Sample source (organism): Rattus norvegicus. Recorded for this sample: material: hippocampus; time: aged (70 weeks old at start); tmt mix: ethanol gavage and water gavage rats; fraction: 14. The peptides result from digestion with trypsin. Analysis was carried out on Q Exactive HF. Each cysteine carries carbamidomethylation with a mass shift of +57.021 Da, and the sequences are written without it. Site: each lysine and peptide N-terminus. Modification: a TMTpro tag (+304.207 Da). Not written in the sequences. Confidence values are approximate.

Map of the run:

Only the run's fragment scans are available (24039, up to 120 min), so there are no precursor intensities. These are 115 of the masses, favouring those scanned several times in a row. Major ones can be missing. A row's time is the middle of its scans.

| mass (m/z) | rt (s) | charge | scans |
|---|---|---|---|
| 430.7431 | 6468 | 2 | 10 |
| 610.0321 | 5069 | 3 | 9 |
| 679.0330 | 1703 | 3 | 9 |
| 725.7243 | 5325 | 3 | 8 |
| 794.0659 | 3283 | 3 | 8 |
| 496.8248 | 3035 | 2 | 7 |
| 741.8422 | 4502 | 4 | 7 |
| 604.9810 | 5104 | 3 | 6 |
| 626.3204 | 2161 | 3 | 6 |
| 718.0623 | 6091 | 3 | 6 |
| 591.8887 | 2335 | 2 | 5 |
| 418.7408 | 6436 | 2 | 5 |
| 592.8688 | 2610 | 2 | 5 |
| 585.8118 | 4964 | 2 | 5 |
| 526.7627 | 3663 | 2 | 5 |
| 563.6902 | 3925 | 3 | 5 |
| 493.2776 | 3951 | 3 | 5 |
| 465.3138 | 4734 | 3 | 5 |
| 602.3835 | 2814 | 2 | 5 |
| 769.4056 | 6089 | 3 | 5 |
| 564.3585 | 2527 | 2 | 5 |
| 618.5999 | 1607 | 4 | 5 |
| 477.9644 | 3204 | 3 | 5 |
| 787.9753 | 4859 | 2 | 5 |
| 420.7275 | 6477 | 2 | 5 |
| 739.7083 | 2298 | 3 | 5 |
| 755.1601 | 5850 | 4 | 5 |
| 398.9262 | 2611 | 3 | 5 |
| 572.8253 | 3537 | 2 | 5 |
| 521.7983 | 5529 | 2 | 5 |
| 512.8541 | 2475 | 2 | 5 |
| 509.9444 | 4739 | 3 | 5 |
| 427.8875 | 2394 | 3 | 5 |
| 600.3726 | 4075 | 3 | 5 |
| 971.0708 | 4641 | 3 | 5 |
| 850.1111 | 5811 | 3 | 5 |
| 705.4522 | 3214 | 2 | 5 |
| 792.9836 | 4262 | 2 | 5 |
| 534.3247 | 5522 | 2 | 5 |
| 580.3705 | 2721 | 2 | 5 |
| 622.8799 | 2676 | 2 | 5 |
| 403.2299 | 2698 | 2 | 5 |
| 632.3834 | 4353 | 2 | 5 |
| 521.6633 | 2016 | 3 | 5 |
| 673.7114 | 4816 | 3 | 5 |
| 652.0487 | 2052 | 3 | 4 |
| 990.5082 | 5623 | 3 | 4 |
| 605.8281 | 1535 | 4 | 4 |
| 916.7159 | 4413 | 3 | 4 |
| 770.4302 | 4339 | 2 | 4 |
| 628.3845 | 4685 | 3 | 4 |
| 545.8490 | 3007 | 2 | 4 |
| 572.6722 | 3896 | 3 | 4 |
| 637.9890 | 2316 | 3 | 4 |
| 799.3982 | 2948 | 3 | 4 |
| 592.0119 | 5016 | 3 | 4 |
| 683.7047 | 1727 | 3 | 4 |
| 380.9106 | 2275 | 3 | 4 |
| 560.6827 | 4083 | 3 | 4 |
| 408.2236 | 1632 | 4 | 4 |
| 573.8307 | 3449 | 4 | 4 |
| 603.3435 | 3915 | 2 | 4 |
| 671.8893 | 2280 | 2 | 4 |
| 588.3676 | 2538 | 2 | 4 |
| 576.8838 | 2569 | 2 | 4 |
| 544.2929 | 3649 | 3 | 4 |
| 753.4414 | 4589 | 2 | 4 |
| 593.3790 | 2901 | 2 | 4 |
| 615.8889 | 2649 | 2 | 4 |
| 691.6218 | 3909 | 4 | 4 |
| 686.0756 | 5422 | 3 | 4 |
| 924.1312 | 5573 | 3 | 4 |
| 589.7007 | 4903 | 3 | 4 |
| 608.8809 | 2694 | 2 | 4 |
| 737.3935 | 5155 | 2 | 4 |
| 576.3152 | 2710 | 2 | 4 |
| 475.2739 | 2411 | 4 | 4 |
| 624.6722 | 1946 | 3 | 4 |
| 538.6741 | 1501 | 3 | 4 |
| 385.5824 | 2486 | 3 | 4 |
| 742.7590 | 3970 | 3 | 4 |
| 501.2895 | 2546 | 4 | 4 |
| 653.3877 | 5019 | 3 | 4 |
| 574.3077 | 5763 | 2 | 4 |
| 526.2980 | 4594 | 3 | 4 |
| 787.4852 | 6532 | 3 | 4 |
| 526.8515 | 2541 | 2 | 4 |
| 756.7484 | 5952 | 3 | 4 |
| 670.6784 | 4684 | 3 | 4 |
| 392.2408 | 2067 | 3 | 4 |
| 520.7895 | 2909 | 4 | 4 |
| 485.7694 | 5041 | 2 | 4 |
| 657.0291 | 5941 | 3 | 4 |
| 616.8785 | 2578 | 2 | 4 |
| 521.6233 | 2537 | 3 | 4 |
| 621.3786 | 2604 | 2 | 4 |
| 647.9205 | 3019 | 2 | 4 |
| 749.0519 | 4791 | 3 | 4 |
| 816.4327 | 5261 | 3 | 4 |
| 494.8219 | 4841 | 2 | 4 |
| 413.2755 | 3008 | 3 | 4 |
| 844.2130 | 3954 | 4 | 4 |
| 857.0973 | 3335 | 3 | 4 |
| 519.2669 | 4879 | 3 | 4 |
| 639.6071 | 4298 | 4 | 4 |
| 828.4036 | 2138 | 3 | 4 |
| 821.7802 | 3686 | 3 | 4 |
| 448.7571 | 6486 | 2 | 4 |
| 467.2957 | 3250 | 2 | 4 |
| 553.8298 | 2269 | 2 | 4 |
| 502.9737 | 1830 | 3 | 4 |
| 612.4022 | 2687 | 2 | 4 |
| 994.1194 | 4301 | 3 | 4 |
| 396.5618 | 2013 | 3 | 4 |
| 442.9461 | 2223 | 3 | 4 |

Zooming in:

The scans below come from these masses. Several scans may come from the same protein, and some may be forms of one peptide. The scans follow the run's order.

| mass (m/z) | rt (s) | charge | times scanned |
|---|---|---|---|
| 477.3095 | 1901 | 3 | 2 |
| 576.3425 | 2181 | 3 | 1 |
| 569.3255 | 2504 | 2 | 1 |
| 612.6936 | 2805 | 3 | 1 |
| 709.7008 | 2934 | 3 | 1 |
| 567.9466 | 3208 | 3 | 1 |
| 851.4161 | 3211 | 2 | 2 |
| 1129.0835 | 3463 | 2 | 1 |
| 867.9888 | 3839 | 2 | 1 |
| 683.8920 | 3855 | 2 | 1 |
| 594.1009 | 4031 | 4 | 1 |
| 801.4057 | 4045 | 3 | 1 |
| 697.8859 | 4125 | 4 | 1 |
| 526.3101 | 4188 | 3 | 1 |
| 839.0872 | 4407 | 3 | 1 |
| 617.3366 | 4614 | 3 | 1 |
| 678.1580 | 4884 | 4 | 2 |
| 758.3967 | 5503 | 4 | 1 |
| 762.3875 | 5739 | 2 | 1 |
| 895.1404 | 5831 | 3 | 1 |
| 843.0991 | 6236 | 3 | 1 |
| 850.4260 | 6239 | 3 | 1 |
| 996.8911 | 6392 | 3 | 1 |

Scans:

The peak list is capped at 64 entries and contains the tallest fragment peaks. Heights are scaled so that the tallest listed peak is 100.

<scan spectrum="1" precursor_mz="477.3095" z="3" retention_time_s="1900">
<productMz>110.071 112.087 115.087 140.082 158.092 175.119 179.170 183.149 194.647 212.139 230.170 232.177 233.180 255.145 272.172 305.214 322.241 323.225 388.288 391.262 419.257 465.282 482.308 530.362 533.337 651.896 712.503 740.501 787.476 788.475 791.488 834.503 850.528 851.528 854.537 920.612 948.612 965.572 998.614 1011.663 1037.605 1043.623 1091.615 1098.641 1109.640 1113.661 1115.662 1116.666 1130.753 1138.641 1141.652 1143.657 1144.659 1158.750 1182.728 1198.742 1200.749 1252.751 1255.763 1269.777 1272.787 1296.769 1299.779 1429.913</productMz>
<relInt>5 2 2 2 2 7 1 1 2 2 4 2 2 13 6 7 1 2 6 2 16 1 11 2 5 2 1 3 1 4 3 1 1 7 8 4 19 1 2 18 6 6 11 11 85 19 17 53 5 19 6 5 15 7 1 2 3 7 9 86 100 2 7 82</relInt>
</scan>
Match: NPKPLPR
Est. probability: 0.90
From: Son of sevenless homolog 1 (Drosophila) (Sos1, A6H9Q3)
Peak assignments: y1 175.12 | y2 272.17 | y4 482.31 | y6 1011.66 | b1 419.26 | b3 948.61 | b5 1158.75 | y1-NH3 158.09 | y2-NH3 255.15 | y4-NH3 465.28 | a1 391.26 | a3 920.61 | a5 1130.75 | p 1429.91 | imm. R-NH3 112.09 | cleaved tag 305.21

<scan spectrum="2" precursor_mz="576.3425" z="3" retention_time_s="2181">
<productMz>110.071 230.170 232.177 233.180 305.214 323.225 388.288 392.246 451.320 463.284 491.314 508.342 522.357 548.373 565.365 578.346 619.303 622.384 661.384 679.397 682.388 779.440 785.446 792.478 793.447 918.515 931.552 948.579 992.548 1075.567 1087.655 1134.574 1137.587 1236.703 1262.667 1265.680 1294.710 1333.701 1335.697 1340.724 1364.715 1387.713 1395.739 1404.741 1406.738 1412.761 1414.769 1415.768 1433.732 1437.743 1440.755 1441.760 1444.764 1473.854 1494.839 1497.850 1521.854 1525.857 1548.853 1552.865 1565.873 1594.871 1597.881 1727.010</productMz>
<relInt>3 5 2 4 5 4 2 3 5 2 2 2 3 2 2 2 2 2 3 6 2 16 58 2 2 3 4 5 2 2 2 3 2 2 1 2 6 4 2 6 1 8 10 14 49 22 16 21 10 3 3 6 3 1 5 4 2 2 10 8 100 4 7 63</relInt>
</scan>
Match: SVSTLRPCAK
Est. probability: 0.90
From: Protein MON2 homolog (Mon2, D3ZCG3)
Peak assignments: y1 451.32 | y2 522.36 | y3 682.39 | y4 779.44 | y8 1236.70 | b1 392.25 | b2 491.31 | b3 578.35 | b4 679.40 | b5 792.48 | b6 948.58 | y5-NH3 918.52 | b4-H2O 661.38 | b6-NH3 931.55 | p 1727.01 | cleaved tag 305.21

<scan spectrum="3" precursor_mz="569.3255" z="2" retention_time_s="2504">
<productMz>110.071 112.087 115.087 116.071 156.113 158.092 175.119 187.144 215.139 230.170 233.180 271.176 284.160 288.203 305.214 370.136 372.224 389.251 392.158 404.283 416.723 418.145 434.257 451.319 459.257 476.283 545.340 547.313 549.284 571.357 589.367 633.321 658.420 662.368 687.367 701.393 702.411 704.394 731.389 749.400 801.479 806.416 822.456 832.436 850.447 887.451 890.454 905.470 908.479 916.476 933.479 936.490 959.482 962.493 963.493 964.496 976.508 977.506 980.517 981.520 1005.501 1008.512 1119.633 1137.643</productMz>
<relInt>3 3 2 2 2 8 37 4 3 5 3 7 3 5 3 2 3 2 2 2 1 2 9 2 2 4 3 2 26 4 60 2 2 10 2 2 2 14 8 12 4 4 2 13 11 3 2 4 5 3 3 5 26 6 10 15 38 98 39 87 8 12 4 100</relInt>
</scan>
Match: EDLSTLR
Est. probability: 0.99
From: Myosin VIIb (Myo7b, A0ABK0LXJ4)
Peak assignments: y1 175.12 | y2 288.20 | y3 389.25 | y4 476.28 | y5 589.37 | y6 704.39 | b1 434.26 | b2 549.28 | b3 662.37 | b4 749.40 | b5 850.45 | y1-NH3 158.09 | y2-NH3 271.18 | y3-NH3 372.22 | y4-NH3 459.26 | y5-H2O 571.36 | y6-NH3 687.37 | b4-H2O 731.39 | b5-H2O 832.44 | a5 822.46 | p 1137.64 | imm. R-NH3 112.09 | cleaved tag 305.21

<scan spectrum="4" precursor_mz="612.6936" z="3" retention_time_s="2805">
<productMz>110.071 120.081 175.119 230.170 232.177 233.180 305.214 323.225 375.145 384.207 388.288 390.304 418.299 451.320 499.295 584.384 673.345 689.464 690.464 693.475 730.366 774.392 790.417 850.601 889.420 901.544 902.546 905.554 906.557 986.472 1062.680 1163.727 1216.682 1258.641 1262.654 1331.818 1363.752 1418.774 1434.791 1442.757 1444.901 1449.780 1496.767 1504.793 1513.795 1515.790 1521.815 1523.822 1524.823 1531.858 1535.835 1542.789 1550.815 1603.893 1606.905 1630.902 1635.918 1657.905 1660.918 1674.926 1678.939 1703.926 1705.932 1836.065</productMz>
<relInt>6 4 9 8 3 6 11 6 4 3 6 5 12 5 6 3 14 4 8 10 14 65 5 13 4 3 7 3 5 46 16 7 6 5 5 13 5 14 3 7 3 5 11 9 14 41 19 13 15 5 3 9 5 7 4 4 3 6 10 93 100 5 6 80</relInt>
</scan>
Match: LKPDTPALCGR
Est. probability: 0.99
From: Zinc finger FYVE domain-containing protein (Zfyve9, A6JYW0)
Peak assignments: y1 175.12 | y6 673.35 | y7 774.39 | y8 889.42 | y9 986.47 | y10 1418.77 | b1 418.30 | b2 850.60 | b4 1062.68 | b5 1163.73 | b7 1331.82 | b8 1444.90 | y3-NH3 375.15 | a1 390.30 | p 1836.07 | cleaved tag 305.21

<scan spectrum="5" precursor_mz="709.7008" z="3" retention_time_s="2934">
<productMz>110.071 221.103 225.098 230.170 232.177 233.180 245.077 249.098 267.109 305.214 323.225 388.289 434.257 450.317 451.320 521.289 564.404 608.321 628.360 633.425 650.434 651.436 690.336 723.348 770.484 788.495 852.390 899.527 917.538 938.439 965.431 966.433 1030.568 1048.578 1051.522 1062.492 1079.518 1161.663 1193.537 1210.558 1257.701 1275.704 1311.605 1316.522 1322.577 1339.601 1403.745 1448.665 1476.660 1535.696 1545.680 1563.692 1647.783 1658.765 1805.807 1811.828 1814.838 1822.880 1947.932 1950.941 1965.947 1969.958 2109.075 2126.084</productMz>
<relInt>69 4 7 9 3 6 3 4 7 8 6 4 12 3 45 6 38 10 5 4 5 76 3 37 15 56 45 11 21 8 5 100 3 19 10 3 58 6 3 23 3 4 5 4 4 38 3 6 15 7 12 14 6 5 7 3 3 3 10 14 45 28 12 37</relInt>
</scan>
Match: ESSDENLMEHSLK
Est. probability: 0.99
From: receptor protein serine/threonine kinase (Bmpr2, F1LQC5)
Peak assignments: y1 451.32 | y2 564.40 | y3 651.44 | y4 788.50 | y5 917.54 | y6 1048.58 | y7 1161.66 | y8 1275.70 | b1 434.26 | b2 521.29 | b3 608.32 | b4 723.35 | b5 852.39 | b6 966.43 | b7 1079.52 | b8 1210.56 | b9 1339.60 | b10 1476.66 | b11 1563.69 | y3-H2O 633.43 | y4-H2O 770.48 | y5-H2O 899.53 | y6-H2O 1030.57 | y8-H2O 1257.70 | b7-NH3 1062.49 | b8-NH3 1193.54 | b9-NH3 1322.58 | b11-H2O 1545.68 | b12-H2O 1658.77 | a6 938.44 | a7 1051.52 | a9 1311.61 | a10 1448.67 | a11 1535.70 | HS internal 225.10 | DE internal 245.08 | EH-H2O internal 249.10 | EH internal 267.11 | imm. H 110.07 | cleaved tag 305.21

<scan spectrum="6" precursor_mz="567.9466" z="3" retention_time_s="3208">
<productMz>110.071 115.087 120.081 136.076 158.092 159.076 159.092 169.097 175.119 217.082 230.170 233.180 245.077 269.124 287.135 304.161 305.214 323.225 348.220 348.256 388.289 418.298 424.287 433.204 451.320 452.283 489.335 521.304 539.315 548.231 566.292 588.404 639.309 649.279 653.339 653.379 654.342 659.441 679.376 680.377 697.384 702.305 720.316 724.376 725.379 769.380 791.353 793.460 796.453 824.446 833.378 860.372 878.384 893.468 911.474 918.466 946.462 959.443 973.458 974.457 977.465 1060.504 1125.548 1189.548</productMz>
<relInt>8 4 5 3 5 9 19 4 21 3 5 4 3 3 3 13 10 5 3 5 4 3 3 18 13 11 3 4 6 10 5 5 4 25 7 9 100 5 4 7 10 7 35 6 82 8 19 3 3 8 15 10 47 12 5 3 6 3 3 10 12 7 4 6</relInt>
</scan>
Match: FSDAVSAATDEER
Est. probability: 0.99
From: Rho GTPase activating protein 32 (Arhgap32, A0ABK0LN08)
Peak assignments: y1 175.12 | y2 304.16 | y3 433.20 | y4 548.23 | y5 649.28 | y6 720.32 | y7 791.35 | y8 878.38 | b1 452.28 | b2 539.32 | b3 654.34 | b4 725.38 | b5 824.45 | b6 911.47 | y1-NH3 158.09 | y2-NH3 287.14 | y6-H2O 702.31 | y8-H2O 860.37 | y9-H2O 959.44 | b2-H2O 521.30 | b6-H2O 893.47 | a1 424.29 | a4 697.38 | a5 796.45 | SA internal 159.08 | TD internal 217.08 | DE internal 245.08 | imm. F 120.08 | cleaved tag 305.21

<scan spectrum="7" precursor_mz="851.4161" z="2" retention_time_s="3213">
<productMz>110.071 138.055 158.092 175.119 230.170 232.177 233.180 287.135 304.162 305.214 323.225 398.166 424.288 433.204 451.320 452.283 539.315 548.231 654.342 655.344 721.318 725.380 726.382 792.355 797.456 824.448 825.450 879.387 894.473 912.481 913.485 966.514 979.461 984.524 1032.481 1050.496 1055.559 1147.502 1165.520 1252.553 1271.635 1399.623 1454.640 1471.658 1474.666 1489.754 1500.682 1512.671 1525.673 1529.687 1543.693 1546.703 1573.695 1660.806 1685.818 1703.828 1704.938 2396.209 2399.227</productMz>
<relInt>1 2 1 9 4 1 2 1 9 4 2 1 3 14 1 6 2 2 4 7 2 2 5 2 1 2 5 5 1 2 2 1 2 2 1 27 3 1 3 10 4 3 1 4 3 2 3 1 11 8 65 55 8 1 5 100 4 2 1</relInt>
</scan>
The same neutral mass as scan 6, in a different charge state and at about the same time. The peaks in common include that scan's b2, b3, b4, b5, y1, y2, y3 and y4.
Match: FSDAVSAATDEER
Est. probability: 0.90
From: Rho GTPase activating protein 32 (Arhgap32, A0ABK0LN08)
Peak assignments: y1 175.12 | y2 304.16 | y3 433.20 | y4 548.23 | b1 452.28 | b2 539.32 | b3 654.34 | b4 725.38 | b5 824.45 | y1-NH3 158.09 | y2-NH3 287.14 | a1 424.29 | cleaved tag 305.21

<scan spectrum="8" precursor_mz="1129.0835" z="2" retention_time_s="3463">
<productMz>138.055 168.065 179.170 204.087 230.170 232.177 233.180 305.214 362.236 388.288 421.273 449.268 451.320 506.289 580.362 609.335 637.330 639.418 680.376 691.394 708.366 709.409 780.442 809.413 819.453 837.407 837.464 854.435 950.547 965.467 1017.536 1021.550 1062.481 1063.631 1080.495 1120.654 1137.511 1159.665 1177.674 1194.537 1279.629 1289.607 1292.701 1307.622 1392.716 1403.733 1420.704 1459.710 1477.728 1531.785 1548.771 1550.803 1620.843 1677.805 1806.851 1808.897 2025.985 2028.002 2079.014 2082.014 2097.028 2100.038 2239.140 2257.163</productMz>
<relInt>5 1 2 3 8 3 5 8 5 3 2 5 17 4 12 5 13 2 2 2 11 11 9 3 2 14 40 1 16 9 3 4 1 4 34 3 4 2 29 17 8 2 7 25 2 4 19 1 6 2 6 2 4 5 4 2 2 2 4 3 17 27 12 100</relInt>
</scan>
Match: GSGMAEQDGGLIGAEEK
Est. probability: 0.99
From: Amyloid beta precursor like protein 2 (Aplp2, P15943)
Peak assignments: y1 451.32 | y2 580.36 | y3 709.41 | y4 780.44 | y5 837.46 | y6 950.55 | y7 1063.63 | y8 1120.65 | y9 1177.67 | y10 1292.70 | y13 1620.84 | y15 1808.90 | b1 362.24 | b2 449.27 | b3 506.29 | b4 637.33 | b5 708.37 | b6 837.41 | b7 965.47 | b8 1080.50 | b9 1137.51 | b10 1194.54 | b11 1307.62 | b12 1420.70 | b13 1477.73 | b14 1548.77 | b15 1677.81 | b16 1806.85 | y3-H2O 691.39 | y5-H2O 819.45 | y9-H2O 1159.67 | y11-NH3 1403.73 | y12-H2O 1531.79 | b8-H2O 1062.48 | b11-H2O 1289.61 | b13-H2O 1459.71 | a2 421.27 | a4 609.34 | a5 680.38 | a6 809.41 | a11 1279.63 | a12 1392.72 | p 2257.16 | cleaved tag 305.21

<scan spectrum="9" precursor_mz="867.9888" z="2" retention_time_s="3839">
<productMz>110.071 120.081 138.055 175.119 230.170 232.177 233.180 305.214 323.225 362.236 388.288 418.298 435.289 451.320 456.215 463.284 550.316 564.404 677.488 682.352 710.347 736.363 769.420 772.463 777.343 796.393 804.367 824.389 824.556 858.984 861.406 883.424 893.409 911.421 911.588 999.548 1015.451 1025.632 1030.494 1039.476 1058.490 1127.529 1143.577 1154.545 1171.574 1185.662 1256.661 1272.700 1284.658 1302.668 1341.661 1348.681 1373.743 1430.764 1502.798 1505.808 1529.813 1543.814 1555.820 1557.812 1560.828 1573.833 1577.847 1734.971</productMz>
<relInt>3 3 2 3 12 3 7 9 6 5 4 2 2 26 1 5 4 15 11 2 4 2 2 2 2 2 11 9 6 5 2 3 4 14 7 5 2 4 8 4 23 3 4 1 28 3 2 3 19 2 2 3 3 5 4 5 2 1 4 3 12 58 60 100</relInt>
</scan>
Match: GTSCNSFLLK
Est. probability: 0.99
From: Cocaine- and amphetamine-regulated transcript protein (Cartpt, P49192)
Peak assignments: y1 451.32 | y2 564.40 | y3 677.49 | y4 824.56 | y5 911.59 | y6 1025.63 | y7 1185.66 | y8 1272.70 | y9 1373.74 | b1 362.24 | b2 463.28 | b3 550.32 | b4 710.35 | b5 824.39 | b6 911.42 | b7 1058.49 | b8 1171.57 | b9 1284.66 | b6-H2O 893.41 | b8-NH3 1154.55 | a2 435.29 | a4 682.35 | a5 796.39 | a6 883.42 | a7 1030.49 | a8 1143.58 | a9 1256.66 | p-H2O 2+ 858.98 | p 1734.97 | imm. F 120.08 | cleaved tag 305.21

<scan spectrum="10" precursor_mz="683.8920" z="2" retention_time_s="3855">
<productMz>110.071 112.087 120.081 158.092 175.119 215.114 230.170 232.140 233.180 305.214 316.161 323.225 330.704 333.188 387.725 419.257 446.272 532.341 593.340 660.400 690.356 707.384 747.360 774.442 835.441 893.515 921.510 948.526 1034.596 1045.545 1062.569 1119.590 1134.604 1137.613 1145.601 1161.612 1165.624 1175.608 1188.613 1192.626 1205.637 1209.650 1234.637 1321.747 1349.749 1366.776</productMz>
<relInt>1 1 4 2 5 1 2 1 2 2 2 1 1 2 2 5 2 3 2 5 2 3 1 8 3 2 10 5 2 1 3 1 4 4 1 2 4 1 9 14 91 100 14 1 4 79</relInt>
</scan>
Match: NLQNFITGR
Est. probability: 0.99
From: Connector enhancer of kinase suppressor of ras 2 (Cnksr2, Q9Z1T4)
Peak assignments: y1 175.12 | y2 232.14 | y3 333.19 | y4 446.27 | y5 593.34 | y6 707.38 | y7 835.44 | y8 948.53 | b1 419.26 | b2 532.34 | b3 660.40 | b4 774.44 | b5 921.51 | b6 1034.60 | y1-NH3 158.09 | y2-NH3 215.11 | y3-NH3 316.16 | y6-NH3 690.36 | a5 893.52 | p 1366.78 | imm. R-NH3 112.09 | imm. F 120.08 | cleaved tag 305.21

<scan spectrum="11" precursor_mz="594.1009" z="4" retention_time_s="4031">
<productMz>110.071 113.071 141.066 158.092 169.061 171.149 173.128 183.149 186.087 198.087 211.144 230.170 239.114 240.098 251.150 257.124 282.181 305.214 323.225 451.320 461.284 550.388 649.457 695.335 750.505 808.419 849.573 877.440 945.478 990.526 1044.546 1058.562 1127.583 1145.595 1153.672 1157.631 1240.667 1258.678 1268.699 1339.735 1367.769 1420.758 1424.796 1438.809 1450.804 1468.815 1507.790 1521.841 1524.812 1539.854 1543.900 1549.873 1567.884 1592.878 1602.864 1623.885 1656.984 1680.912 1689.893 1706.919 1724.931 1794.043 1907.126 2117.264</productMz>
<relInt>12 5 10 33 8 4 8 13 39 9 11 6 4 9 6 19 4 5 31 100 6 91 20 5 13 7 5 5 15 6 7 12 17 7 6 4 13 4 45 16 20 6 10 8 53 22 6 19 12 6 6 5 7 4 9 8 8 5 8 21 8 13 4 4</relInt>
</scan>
Match: NAAPILHLSGMDVTVVK
Est. probability: 0.90
From: Acylglycerol kinase, mitochondrial (Agk, D3Z9L0)
Peak assignments: y1 451.32 | y2 550.39 | y3 649.46 | y4 750.51 | y5 849.57 | b12 1524.81 | b13 1623.89 | b14 1724.93 | b12-NH3 1507.79 | b14-H2O 1706.92 | API internal 282.18 | PILH internal 461.28 | imm. H 110.07 | cleaved tag 305.21

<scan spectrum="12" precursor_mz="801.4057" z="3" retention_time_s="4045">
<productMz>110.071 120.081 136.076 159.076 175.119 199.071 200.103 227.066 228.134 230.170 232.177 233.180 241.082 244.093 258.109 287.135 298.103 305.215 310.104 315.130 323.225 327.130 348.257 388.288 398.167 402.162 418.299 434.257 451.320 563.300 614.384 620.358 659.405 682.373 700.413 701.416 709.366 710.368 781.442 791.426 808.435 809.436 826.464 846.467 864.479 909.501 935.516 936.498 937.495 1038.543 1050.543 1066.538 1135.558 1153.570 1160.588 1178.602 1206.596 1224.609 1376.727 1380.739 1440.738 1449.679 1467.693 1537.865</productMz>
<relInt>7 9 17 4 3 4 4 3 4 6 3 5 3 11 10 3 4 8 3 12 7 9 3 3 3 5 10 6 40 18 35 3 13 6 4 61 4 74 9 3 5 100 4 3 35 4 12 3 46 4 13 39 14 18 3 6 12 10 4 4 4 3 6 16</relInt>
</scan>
Match: EEFVQESAQDAYSYK
Est. probability: 0.99
From: Vesicular glutamate transporter 2 (Slc17a6, Q9JI12)
Peak assignments: y1 451.32 | y2 614.38 | y3 701.42 | y4 864.48 | y5 935.52 | y6 1050.54 | y7 1178.60 | b1 434.26 | b2 563.30 | b3 710.37 | b4 809.44 | b5 937.50 | b6 1066.54 | b7 1153.57 | b8 1224.61 | b10 1467.69 | y4-H2O 846.47 | y7-H2O 1160.59 | b4-H2O 791.43 | b7-H2O 1135.56 | b8-H2O 1206.60 | b10-H2O 1449.68 | a3 682.37 | a4 781.44 | a5 909.50 | a6 1038.54 | SA internal 159.08 | AQ internal 200.10 | VQ internal 228.13 | QD internal 244.09 | QE internal 258.11 | SAQ internal 287.14 | AQD internal 315.13 | SAQD internal 402.16 | imm. F 120.08 | imm. Y 136.08 | cleaved tag 305.22

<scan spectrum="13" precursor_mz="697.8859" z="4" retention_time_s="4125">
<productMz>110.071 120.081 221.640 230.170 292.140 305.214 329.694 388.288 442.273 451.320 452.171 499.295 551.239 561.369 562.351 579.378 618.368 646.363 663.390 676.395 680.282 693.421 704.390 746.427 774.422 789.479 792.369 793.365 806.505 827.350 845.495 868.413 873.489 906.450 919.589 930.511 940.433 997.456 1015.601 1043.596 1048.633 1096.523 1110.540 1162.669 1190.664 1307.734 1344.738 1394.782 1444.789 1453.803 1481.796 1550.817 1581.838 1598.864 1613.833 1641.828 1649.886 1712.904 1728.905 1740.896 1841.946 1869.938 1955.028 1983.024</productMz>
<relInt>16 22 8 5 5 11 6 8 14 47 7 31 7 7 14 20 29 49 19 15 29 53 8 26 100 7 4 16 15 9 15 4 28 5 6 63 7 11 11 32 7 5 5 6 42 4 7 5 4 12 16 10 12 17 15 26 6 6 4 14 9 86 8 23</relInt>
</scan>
Match: HGFQVGLFPGHCVELINQK
Est. probability: 0.99
From: Rho GTPase activating protein 32 (Arhgap32, A0ABK0LN08)
Peak assignments: y1 451.32 | y2 579.38 | y3 693.42 | y4 806.51 | y5 919.59 | y6 1048.63 | y8 1307.73 | y9 1444.79 | y11 1598.86 | b1 442.27 | b1 2+ 221.64 | b2 499.30 | b3 646.36 | b4 774.42 | b5 873.49 | b6 930.51 | b7 1043.60 | b8 1190.66 | b10 1344.74 | b11 1481.80 | b12 1641.83 | b13 1740.90 | b14 1869.94 | b15 1983.02 | y2-H2O 561.37 | y2-NH3 562.35 | y3-NH3 676.40 | y4-NH3 789.48 | y11-NH3 1581.84 | y12-NH3 1728.91 | a3 618.37 | a4 746.43 | a5 845.50 | a7 1015.60 | a8 1162.67 | a11 1453.80 | a12 1613.83 | a13 1712.90 | a14 1841.95 | a15 1955.03 | PGH internal 292.14 | PGHC internal 452.17 | PGHCV internal 551.24 | PGHCVE internal 680.28 | imm. H 110.07 | imm. F 120.08 | cleaved tag 305.21

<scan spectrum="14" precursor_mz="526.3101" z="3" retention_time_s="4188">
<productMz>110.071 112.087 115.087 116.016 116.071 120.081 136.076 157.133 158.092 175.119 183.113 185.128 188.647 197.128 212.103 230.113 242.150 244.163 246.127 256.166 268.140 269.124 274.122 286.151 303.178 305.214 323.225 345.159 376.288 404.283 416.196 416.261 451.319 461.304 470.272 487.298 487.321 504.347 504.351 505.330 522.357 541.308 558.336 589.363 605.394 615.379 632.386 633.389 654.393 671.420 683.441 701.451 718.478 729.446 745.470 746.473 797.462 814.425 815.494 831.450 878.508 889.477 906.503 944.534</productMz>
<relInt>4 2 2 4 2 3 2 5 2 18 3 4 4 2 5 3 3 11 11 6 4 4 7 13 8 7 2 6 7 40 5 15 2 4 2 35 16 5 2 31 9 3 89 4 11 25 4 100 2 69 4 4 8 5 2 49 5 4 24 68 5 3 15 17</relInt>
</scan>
Match: VTQLCLAAIQR
Est. probability: 0.99
From: Protein MON2 homolog (Mon2, D3ZCG3)
Peak assignments: y1 175.12 | y2 303.18 | y3 416.26 | y4 487.30 | y5 558.34 | y6 671.42 | y7 831.45 | y8 944.53 | b1 404.28 | b2 505.33 | b3 633.39 | b4 746.47 | b5 906.50 | y1-NH3 158.09 | y2-NH3 286.15 | y4-NH3 470.27 | y5-NH3 541.31 | y6-NH3 654.39 | y7-NH3 814.43 | b2-H2O 487.32 | b3-H2O 615.38 | b4-NH3 729.45 | b5-NH3 889.48 | a1 376.29 | a3 605.39 | a4 718.48 | a5 878.51 | LA-CO internal 157.13 | LA internal 185.13 | TQ-H2O internal 212.10 | TQ internal 230.11 | QL internal 242.15 | LC-CO internal 246.13 | LAA internal 256.17 | LC internal 274.12 | CLA internal 345.16 | CLAA internal 416.20 | imm. R-NH3 112.09 | cleaved tag 305.21

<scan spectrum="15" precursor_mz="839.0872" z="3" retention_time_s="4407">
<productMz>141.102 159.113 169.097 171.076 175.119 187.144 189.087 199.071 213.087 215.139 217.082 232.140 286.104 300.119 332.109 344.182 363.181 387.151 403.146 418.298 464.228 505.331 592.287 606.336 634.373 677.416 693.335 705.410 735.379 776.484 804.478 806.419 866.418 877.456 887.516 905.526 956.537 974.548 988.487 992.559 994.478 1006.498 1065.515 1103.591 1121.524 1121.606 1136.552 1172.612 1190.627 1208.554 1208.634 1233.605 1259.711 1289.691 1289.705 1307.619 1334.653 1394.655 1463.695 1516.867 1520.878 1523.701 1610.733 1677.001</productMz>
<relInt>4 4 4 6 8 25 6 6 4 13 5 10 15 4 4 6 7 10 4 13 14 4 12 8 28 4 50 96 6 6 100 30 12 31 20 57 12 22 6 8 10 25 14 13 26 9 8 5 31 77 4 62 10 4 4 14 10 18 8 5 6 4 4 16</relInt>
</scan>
Match: LSEAVTSESVSDEAITQTMGR
Est. probability: 0.99
From: Threonine synthase-like 2 (Thnsl2, Q5M7T9)
Peak assignments: y1 175.12 | y2 232.14 | y3 363.18 | y4 464.23 | y5 592.29 | y6 693.34 | y7 806.42 | y8 877.46 | y9 1006.50 | y10 1121.52 | y11 1208.55 | y12 1307.62 | y13 1394.66 | y14 1523.70 | y15 1610.73 | b1 418.30 | b2 505.33 | b3 634.37 | b4 705.41 | b5 804.48 | b6 905.53 | b7 992.56 | b8 1121.61 | b9 1208.63 | y9-H2O 988.49 | b6-H2O 887.52 | b7-H2O 974.55 | b8-H2O 1103.59 | b9-H2O 1190.63 | b10-H2O 1289.69 | a4 677.42 | a5 776.48 | TS-H2O internal 171.08 | IT-CO internal 187.14 | TS internal 189.09 | SE-H2O internal 199.07 | IT internal 215.14 | SE internal 217.08 | SDE internal 332.11 | SDEA internal 403.15

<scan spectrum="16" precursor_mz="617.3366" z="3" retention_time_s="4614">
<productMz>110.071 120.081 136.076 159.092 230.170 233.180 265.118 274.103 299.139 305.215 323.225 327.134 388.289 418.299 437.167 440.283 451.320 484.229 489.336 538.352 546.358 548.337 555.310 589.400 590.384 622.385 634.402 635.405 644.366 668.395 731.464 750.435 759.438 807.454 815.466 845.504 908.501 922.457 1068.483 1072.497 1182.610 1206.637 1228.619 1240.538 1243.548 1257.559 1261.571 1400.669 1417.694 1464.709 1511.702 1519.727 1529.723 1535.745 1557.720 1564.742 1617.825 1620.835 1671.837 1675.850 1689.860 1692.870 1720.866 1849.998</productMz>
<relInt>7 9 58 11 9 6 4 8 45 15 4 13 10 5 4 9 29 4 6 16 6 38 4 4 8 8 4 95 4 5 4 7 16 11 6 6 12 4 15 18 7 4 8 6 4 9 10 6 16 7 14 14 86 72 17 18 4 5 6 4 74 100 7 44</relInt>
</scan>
Match: SYIFIYDGNK plus a sodium ion in place of a proton (+21.982 Da), site not determined
Est. probability: 0.55
From: Isoform 2 of Leukocyte surface antigen CD47 (Cd47, P97829-2) (or a close relative), if the peptide is right
Peak assignments: y1 451.32 | y3 622.39 | y5 922.46 | y7 1182.61 | b2 555.31 | b3 668.40 | b4 815.47 | b7 1228.62 | y2-NH3 548.34 | p 1850.00 | imm. F 120.08 | imm. Y 136.08 | cleaved tag 305.22

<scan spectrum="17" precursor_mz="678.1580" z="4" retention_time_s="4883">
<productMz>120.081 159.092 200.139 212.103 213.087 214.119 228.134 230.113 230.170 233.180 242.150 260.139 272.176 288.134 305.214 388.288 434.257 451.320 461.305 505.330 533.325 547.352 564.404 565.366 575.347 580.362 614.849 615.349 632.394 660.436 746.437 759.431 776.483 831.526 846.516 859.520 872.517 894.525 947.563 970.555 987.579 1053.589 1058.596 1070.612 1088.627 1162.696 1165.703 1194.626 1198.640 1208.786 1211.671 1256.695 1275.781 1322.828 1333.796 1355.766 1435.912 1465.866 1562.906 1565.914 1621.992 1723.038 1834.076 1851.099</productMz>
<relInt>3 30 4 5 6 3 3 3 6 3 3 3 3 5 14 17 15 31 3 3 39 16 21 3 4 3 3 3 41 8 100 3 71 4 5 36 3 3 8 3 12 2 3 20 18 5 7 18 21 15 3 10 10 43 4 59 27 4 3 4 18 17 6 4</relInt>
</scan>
Match: EVVNIQTWINKPDIK
Est. probability: 0.99
From: TBC1 domain family member 23 (Tbc1d23, D4AAH9)
Peak assignments: y1 451.32 | y2 564.40 | y4 776.48 | y5 1208.79 | y6 1322.83 | y7 1435.91 | y8 1621.99 | y9 1723.04 | y10 1851.10 | b1 434.26 | b2 533.33 | b3 632.39 | b4 746.44 | b5 859.52 | b6 987.58 | b7 1088.63 | y10-NH3 1834.08 | b6-NH3 970.56 | b7-H2O 1070.61 | b8-H2O 1256.70 | a2 505.33 | a5 831.53 | NI-CO internal 200.14 | QT-H2O internal 212.10 | PD internal 213.09 | VN internal 214.12 | NI internal 228.13 | QT internal 230.11 | IQ internal 242.15 | TW-CO internal 260.14 | TW internal 288.13 | NK internal 547.35 | INK internal 660.44 | NKPD internal 759.43 | WINK internal 846.52 | imm. W 159.09 | cleaved tag 305.21

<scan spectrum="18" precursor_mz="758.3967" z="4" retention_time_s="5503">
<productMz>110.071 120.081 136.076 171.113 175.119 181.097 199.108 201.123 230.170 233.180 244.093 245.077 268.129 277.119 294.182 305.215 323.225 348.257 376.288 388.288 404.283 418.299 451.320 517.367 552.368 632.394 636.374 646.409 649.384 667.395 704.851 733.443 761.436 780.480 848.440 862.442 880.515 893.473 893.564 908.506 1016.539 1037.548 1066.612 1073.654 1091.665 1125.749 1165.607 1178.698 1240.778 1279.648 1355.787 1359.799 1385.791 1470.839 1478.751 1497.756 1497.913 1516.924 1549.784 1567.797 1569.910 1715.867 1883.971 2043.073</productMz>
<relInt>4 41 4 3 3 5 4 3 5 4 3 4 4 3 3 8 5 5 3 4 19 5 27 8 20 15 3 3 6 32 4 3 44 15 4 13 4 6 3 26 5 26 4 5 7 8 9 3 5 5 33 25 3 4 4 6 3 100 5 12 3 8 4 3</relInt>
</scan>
Match: VLDEFEQNEDETVSPTLLDTK
Est. probability: 0.99
From: Zinc finger FYVE domain-containing protein (Zfyve9, A6JYW0)
Peak assignments: y1 451.32 | y2 552.37 | y3 667.40 | y4 780.48 | y5 893.56 | y7 1091.67 | y8 1178.70 | b1 404.28 | b2 517.37 | b3 632.39 | b4 761.44 | b5 908.51 | b6 1037.55 | b7 1165.61 | b8 1279.65 | y3-H2O 649.38 | y7-H2O 1073.65 | a1 376.29 | a4 733.44 | a5 880.52 | PT-CO internal 171.11 | PT-H2O internal 181.10 | PT internal 199.11 | TV internal 201.12 | NE internal 244.09 | DE internal 245.08 | EF internal 277.12 | imm. F 120.08 | cleaved tag 305.22

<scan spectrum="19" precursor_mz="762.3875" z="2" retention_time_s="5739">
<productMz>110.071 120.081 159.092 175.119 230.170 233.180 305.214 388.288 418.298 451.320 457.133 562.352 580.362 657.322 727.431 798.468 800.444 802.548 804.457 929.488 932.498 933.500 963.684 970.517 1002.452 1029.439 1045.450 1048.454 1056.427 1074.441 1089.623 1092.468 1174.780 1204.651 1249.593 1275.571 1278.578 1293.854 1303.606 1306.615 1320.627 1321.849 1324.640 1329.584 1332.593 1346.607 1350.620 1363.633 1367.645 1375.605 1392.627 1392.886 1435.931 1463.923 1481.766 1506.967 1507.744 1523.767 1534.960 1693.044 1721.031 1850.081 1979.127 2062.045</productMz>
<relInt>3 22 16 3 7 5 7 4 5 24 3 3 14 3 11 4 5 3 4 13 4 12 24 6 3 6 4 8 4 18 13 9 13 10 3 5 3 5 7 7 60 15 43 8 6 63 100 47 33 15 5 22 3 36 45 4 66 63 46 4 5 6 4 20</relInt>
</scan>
Match: not identified

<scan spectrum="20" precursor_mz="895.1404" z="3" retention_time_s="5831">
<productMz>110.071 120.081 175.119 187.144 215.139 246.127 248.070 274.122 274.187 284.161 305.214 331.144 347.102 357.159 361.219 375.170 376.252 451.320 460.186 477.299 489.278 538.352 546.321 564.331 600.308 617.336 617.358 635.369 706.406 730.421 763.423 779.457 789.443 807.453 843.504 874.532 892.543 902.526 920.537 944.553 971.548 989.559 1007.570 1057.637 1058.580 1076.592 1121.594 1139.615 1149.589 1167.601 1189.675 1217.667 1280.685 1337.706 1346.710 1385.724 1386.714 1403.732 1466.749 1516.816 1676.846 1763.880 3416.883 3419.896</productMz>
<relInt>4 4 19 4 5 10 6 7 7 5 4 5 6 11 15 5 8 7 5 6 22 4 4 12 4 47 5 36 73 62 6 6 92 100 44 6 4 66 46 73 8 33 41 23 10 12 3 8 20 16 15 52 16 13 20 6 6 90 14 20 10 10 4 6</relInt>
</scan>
Match: ATSAATLSCLGECLTLLQQSVR
Est. probability: 0.99
From: Oxysterol-binding protein (Osbpl10, F1LWM8)
Peak assignments: y1 175.12 | y2 274.19 | y3 361.22 | y4 489.28 | y5 617.34 | y6 730.42 | y7 843.50 | y8 944.55 | y9 1057.64 | y10 1217.67 | y11 1346.71 | y12 1403.73 | y13 1516.82 | y14 1676.85 | y15 1763.88 | b1 376.25 | b2 477.30 | b3 564.33 | b4 635.37 | b5 706.41 | b6 807.45 | b7 920.54 | b8 1007.57 | b9 1167.60 | b10 1280.69 | b11 1337.71 | b12 1466.75 | y5-NH3 600.31 | y12-H2O 1385.72 | y12-NH3 1386.71 | b3-H2O 546.32 | b4-H2O 617.36 | b6-H2O 789.44 | b7-H2O 902.53 | b8-H2O 989.56 | b9-H2O 1149.59 | a6 779.46 | a7 892.54 | TL-CO internal 187.14 | TL internal 215.14 | CL-CO internal 246.13 | SC internal 248.07 | CL internal 274.12 | CLG internal 331.14 | GEC internal 347.10 | CLT-H2O internal 357.16 | CLT internal 375.17 | CLGE internal 460.19 | cleaved tag 305.21

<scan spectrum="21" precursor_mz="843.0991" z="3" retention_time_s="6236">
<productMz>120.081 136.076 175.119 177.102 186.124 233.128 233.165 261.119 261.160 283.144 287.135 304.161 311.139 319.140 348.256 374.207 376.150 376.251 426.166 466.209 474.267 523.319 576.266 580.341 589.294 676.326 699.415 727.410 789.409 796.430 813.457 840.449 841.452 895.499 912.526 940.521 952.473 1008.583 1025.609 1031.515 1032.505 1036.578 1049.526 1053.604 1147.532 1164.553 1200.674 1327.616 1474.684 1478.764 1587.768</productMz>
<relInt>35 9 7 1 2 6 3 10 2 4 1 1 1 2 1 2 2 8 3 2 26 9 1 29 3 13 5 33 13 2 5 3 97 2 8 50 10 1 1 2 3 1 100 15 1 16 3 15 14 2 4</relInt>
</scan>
Match: AFGFNVLFYDPYLSDGIER
Est. probability: 0.99
From: C-terminal-binding protein 1 (Ctbp1, Q9Z2F5)
Peak assignments: y1 175.12 | y2 304.16 | y4 474.27 | y5 589.29 | y6 676.33 | y7 789.41 | y8 952.47 | y9 1049.53 | y10 1164.55 | y11 1327.62 | y12 1474.68 | y13 1587.77 | b1 376.25 | b2 523.32 | b3 580.34 | b4 727.41 | b5 841.45 | b6 940.52 | b7 1053.60 | b8 1200.67 | b10 1478.76 | y2-NH3 287.14 | y9-H2O 1031.52 | y9-NH3 1032.51 | y10-NH3 1147.53 | b7-NH3 1036.58 | a1 348.26 | a4 699.42 | a5 813.46 | a6 912.53 | a7 1025.61 | LF-CO internal 233.17 | LF internal 261.16 | FY-CO internal 283.14 | FY internal 311.14 | GFN internal 319.14 | PYL internal 374.21 | YDP internal 376.15 | FYD internal 426.17 | FGFN internal 466.21 | PYLSD internal 576.27 | imm. F 120.08 | imm. Y 136.08

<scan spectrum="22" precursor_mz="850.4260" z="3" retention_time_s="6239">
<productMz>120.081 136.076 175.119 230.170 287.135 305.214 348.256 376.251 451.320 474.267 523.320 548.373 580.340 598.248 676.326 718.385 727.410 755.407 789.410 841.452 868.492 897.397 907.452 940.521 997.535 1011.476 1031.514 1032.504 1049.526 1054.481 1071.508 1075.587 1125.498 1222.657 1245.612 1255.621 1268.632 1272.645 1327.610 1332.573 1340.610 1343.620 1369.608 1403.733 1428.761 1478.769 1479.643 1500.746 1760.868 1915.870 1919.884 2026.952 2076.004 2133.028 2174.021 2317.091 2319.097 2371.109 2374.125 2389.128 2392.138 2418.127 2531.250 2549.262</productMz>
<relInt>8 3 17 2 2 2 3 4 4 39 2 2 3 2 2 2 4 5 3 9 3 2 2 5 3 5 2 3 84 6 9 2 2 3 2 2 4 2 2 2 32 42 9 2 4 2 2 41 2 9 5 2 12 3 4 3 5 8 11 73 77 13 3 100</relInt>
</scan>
Match: no confident match

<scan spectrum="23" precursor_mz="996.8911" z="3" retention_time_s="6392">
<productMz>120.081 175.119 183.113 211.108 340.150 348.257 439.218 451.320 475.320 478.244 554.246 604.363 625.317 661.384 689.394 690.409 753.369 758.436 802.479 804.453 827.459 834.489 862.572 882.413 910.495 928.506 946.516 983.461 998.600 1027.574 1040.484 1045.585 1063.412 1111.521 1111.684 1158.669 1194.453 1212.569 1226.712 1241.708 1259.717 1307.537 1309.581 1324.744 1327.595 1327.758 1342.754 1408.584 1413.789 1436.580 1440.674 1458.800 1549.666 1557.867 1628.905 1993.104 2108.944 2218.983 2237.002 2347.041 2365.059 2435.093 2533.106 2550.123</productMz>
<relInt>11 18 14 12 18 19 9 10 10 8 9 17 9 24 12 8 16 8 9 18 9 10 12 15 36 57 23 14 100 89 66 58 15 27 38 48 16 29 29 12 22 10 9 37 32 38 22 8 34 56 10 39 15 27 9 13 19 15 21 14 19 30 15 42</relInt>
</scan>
Match: AVEGPSTVLTTAVMTDLPVISNILSR
Est. probability: 0.99
From: Protein MON2 homolog (Mon2, D3ZCG3)
Peak assignments: y1 175.12 | y6 689.39 | y7 802.48 | y9 998.60 | y10 1111.68 | y11 1226.71 | y12 1327.76 | y13 1458.80 | y14 1557.87 | y15 1628.91 | b2 475.32 | b3 604.36 | b4 661.38 | b5 758.44 | b7 946.52 | b8 1045.59 | b9 1158.67 | b10 1259.72 | b6-H2O 827.46 | b7-H2O 928.51 | b8-H2O 1027.57 | b10-H2O 1241.71 | b11-H2O 1342.75 | b12-H2O 1413.79 | a1 348.26

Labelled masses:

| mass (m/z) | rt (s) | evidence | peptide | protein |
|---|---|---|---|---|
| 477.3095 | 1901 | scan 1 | NPKPLPR | Sos1 |
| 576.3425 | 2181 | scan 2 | SVSTLRPCAK | Mon2 |
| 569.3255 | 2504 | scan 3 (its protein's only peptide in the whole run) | EDLSTLR | Myo7b (rests on one peptide) |
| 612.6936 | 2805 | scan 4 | LKPDTPALCGR | Zfyve9 |
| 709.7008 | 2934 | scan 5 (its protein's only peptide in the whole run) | ESSDENLMEHSLK | Bmpr2 (rests on one peptide) |
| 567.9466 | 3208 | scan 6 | FSDAVSAATDEER | Arhgap32 |
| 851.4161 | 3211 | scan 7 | FSDAVSAATDEER | Arhgap32 |
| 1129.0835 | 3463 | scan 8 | GSGMAEQDGGLIGAEEK | Aplp2 |
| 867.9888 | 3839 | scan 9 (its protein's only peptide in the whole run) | GTSCNSFLLK | Cartpt (rests on one peptide) |
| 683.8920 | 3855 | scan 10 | NLQNFITGR | Cnksr2 |
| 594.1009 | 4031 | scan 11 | NAAPILHLSGMDVTVVK | Agk |
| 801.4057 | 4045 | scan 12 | EEFVQESAQDAYSYK | Slc17a6 |
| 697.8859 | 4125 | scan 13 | HGFQVGLFPGHCVELINQK | Arhgap32 |
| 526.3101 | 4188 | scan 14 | VTQLCLAAIQR | Mon2 |
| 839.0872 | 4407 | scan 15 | LSEAVTSESVSDEAITQTMGR | Thnsl2 |
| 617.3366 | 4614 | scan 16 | SYIFIYDGNK + a sodium ion in place of a proton (+21.982 Da) (site open) (uncertain) | Cd47 (or a close relative), if the peptide is right |
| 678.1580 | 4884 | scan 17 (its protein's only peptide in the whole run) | EVVNIQTWINKPDIK | Tbc1d23 (rests on one peptide) |
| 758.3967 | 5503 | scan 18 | VLDEFEQNEDETVSPTLLDTK | Zfyve9 |
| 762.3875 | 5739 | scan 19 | unlabelled | - |
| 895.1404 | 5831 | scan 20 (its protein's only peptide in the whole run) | ATSAATLSCLGECLTLLQQSVR | Osbpl10 (rests on one peptide) |
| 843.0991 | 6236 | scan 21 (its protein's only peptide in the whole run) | AFGFNVLFYDPYLSDGIER | Ctbp1 (rests on one peptide) |
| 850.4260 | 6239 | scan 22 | unlabelled | - |
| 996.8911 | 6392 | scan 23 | AVEGPSTVLTTAVMTDLPVISNILSR | Mon2 |

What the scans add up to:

- Scans 2, 14 and 23: 3 peptides of Protein MON2 homolog (Mon2, D3ZCG3). These scans cover residues 82-92, 204-213 and 724-749 of its 1715 residues.
- Scans 4 and 18: 2 peptides of Zinc finger FYVE domain-containing protein (Zfyve9, A6JYW0). These scans cover residues 15-35 and 338-348 of its 1398 residues.
- Scans 6, 7 and 13: 2 peptides of Rho GTPase activating protein 32 (Arhgap32, A0ABK0LN08). These scans cover residues 329-347 and 491-503 of its 2112 residues.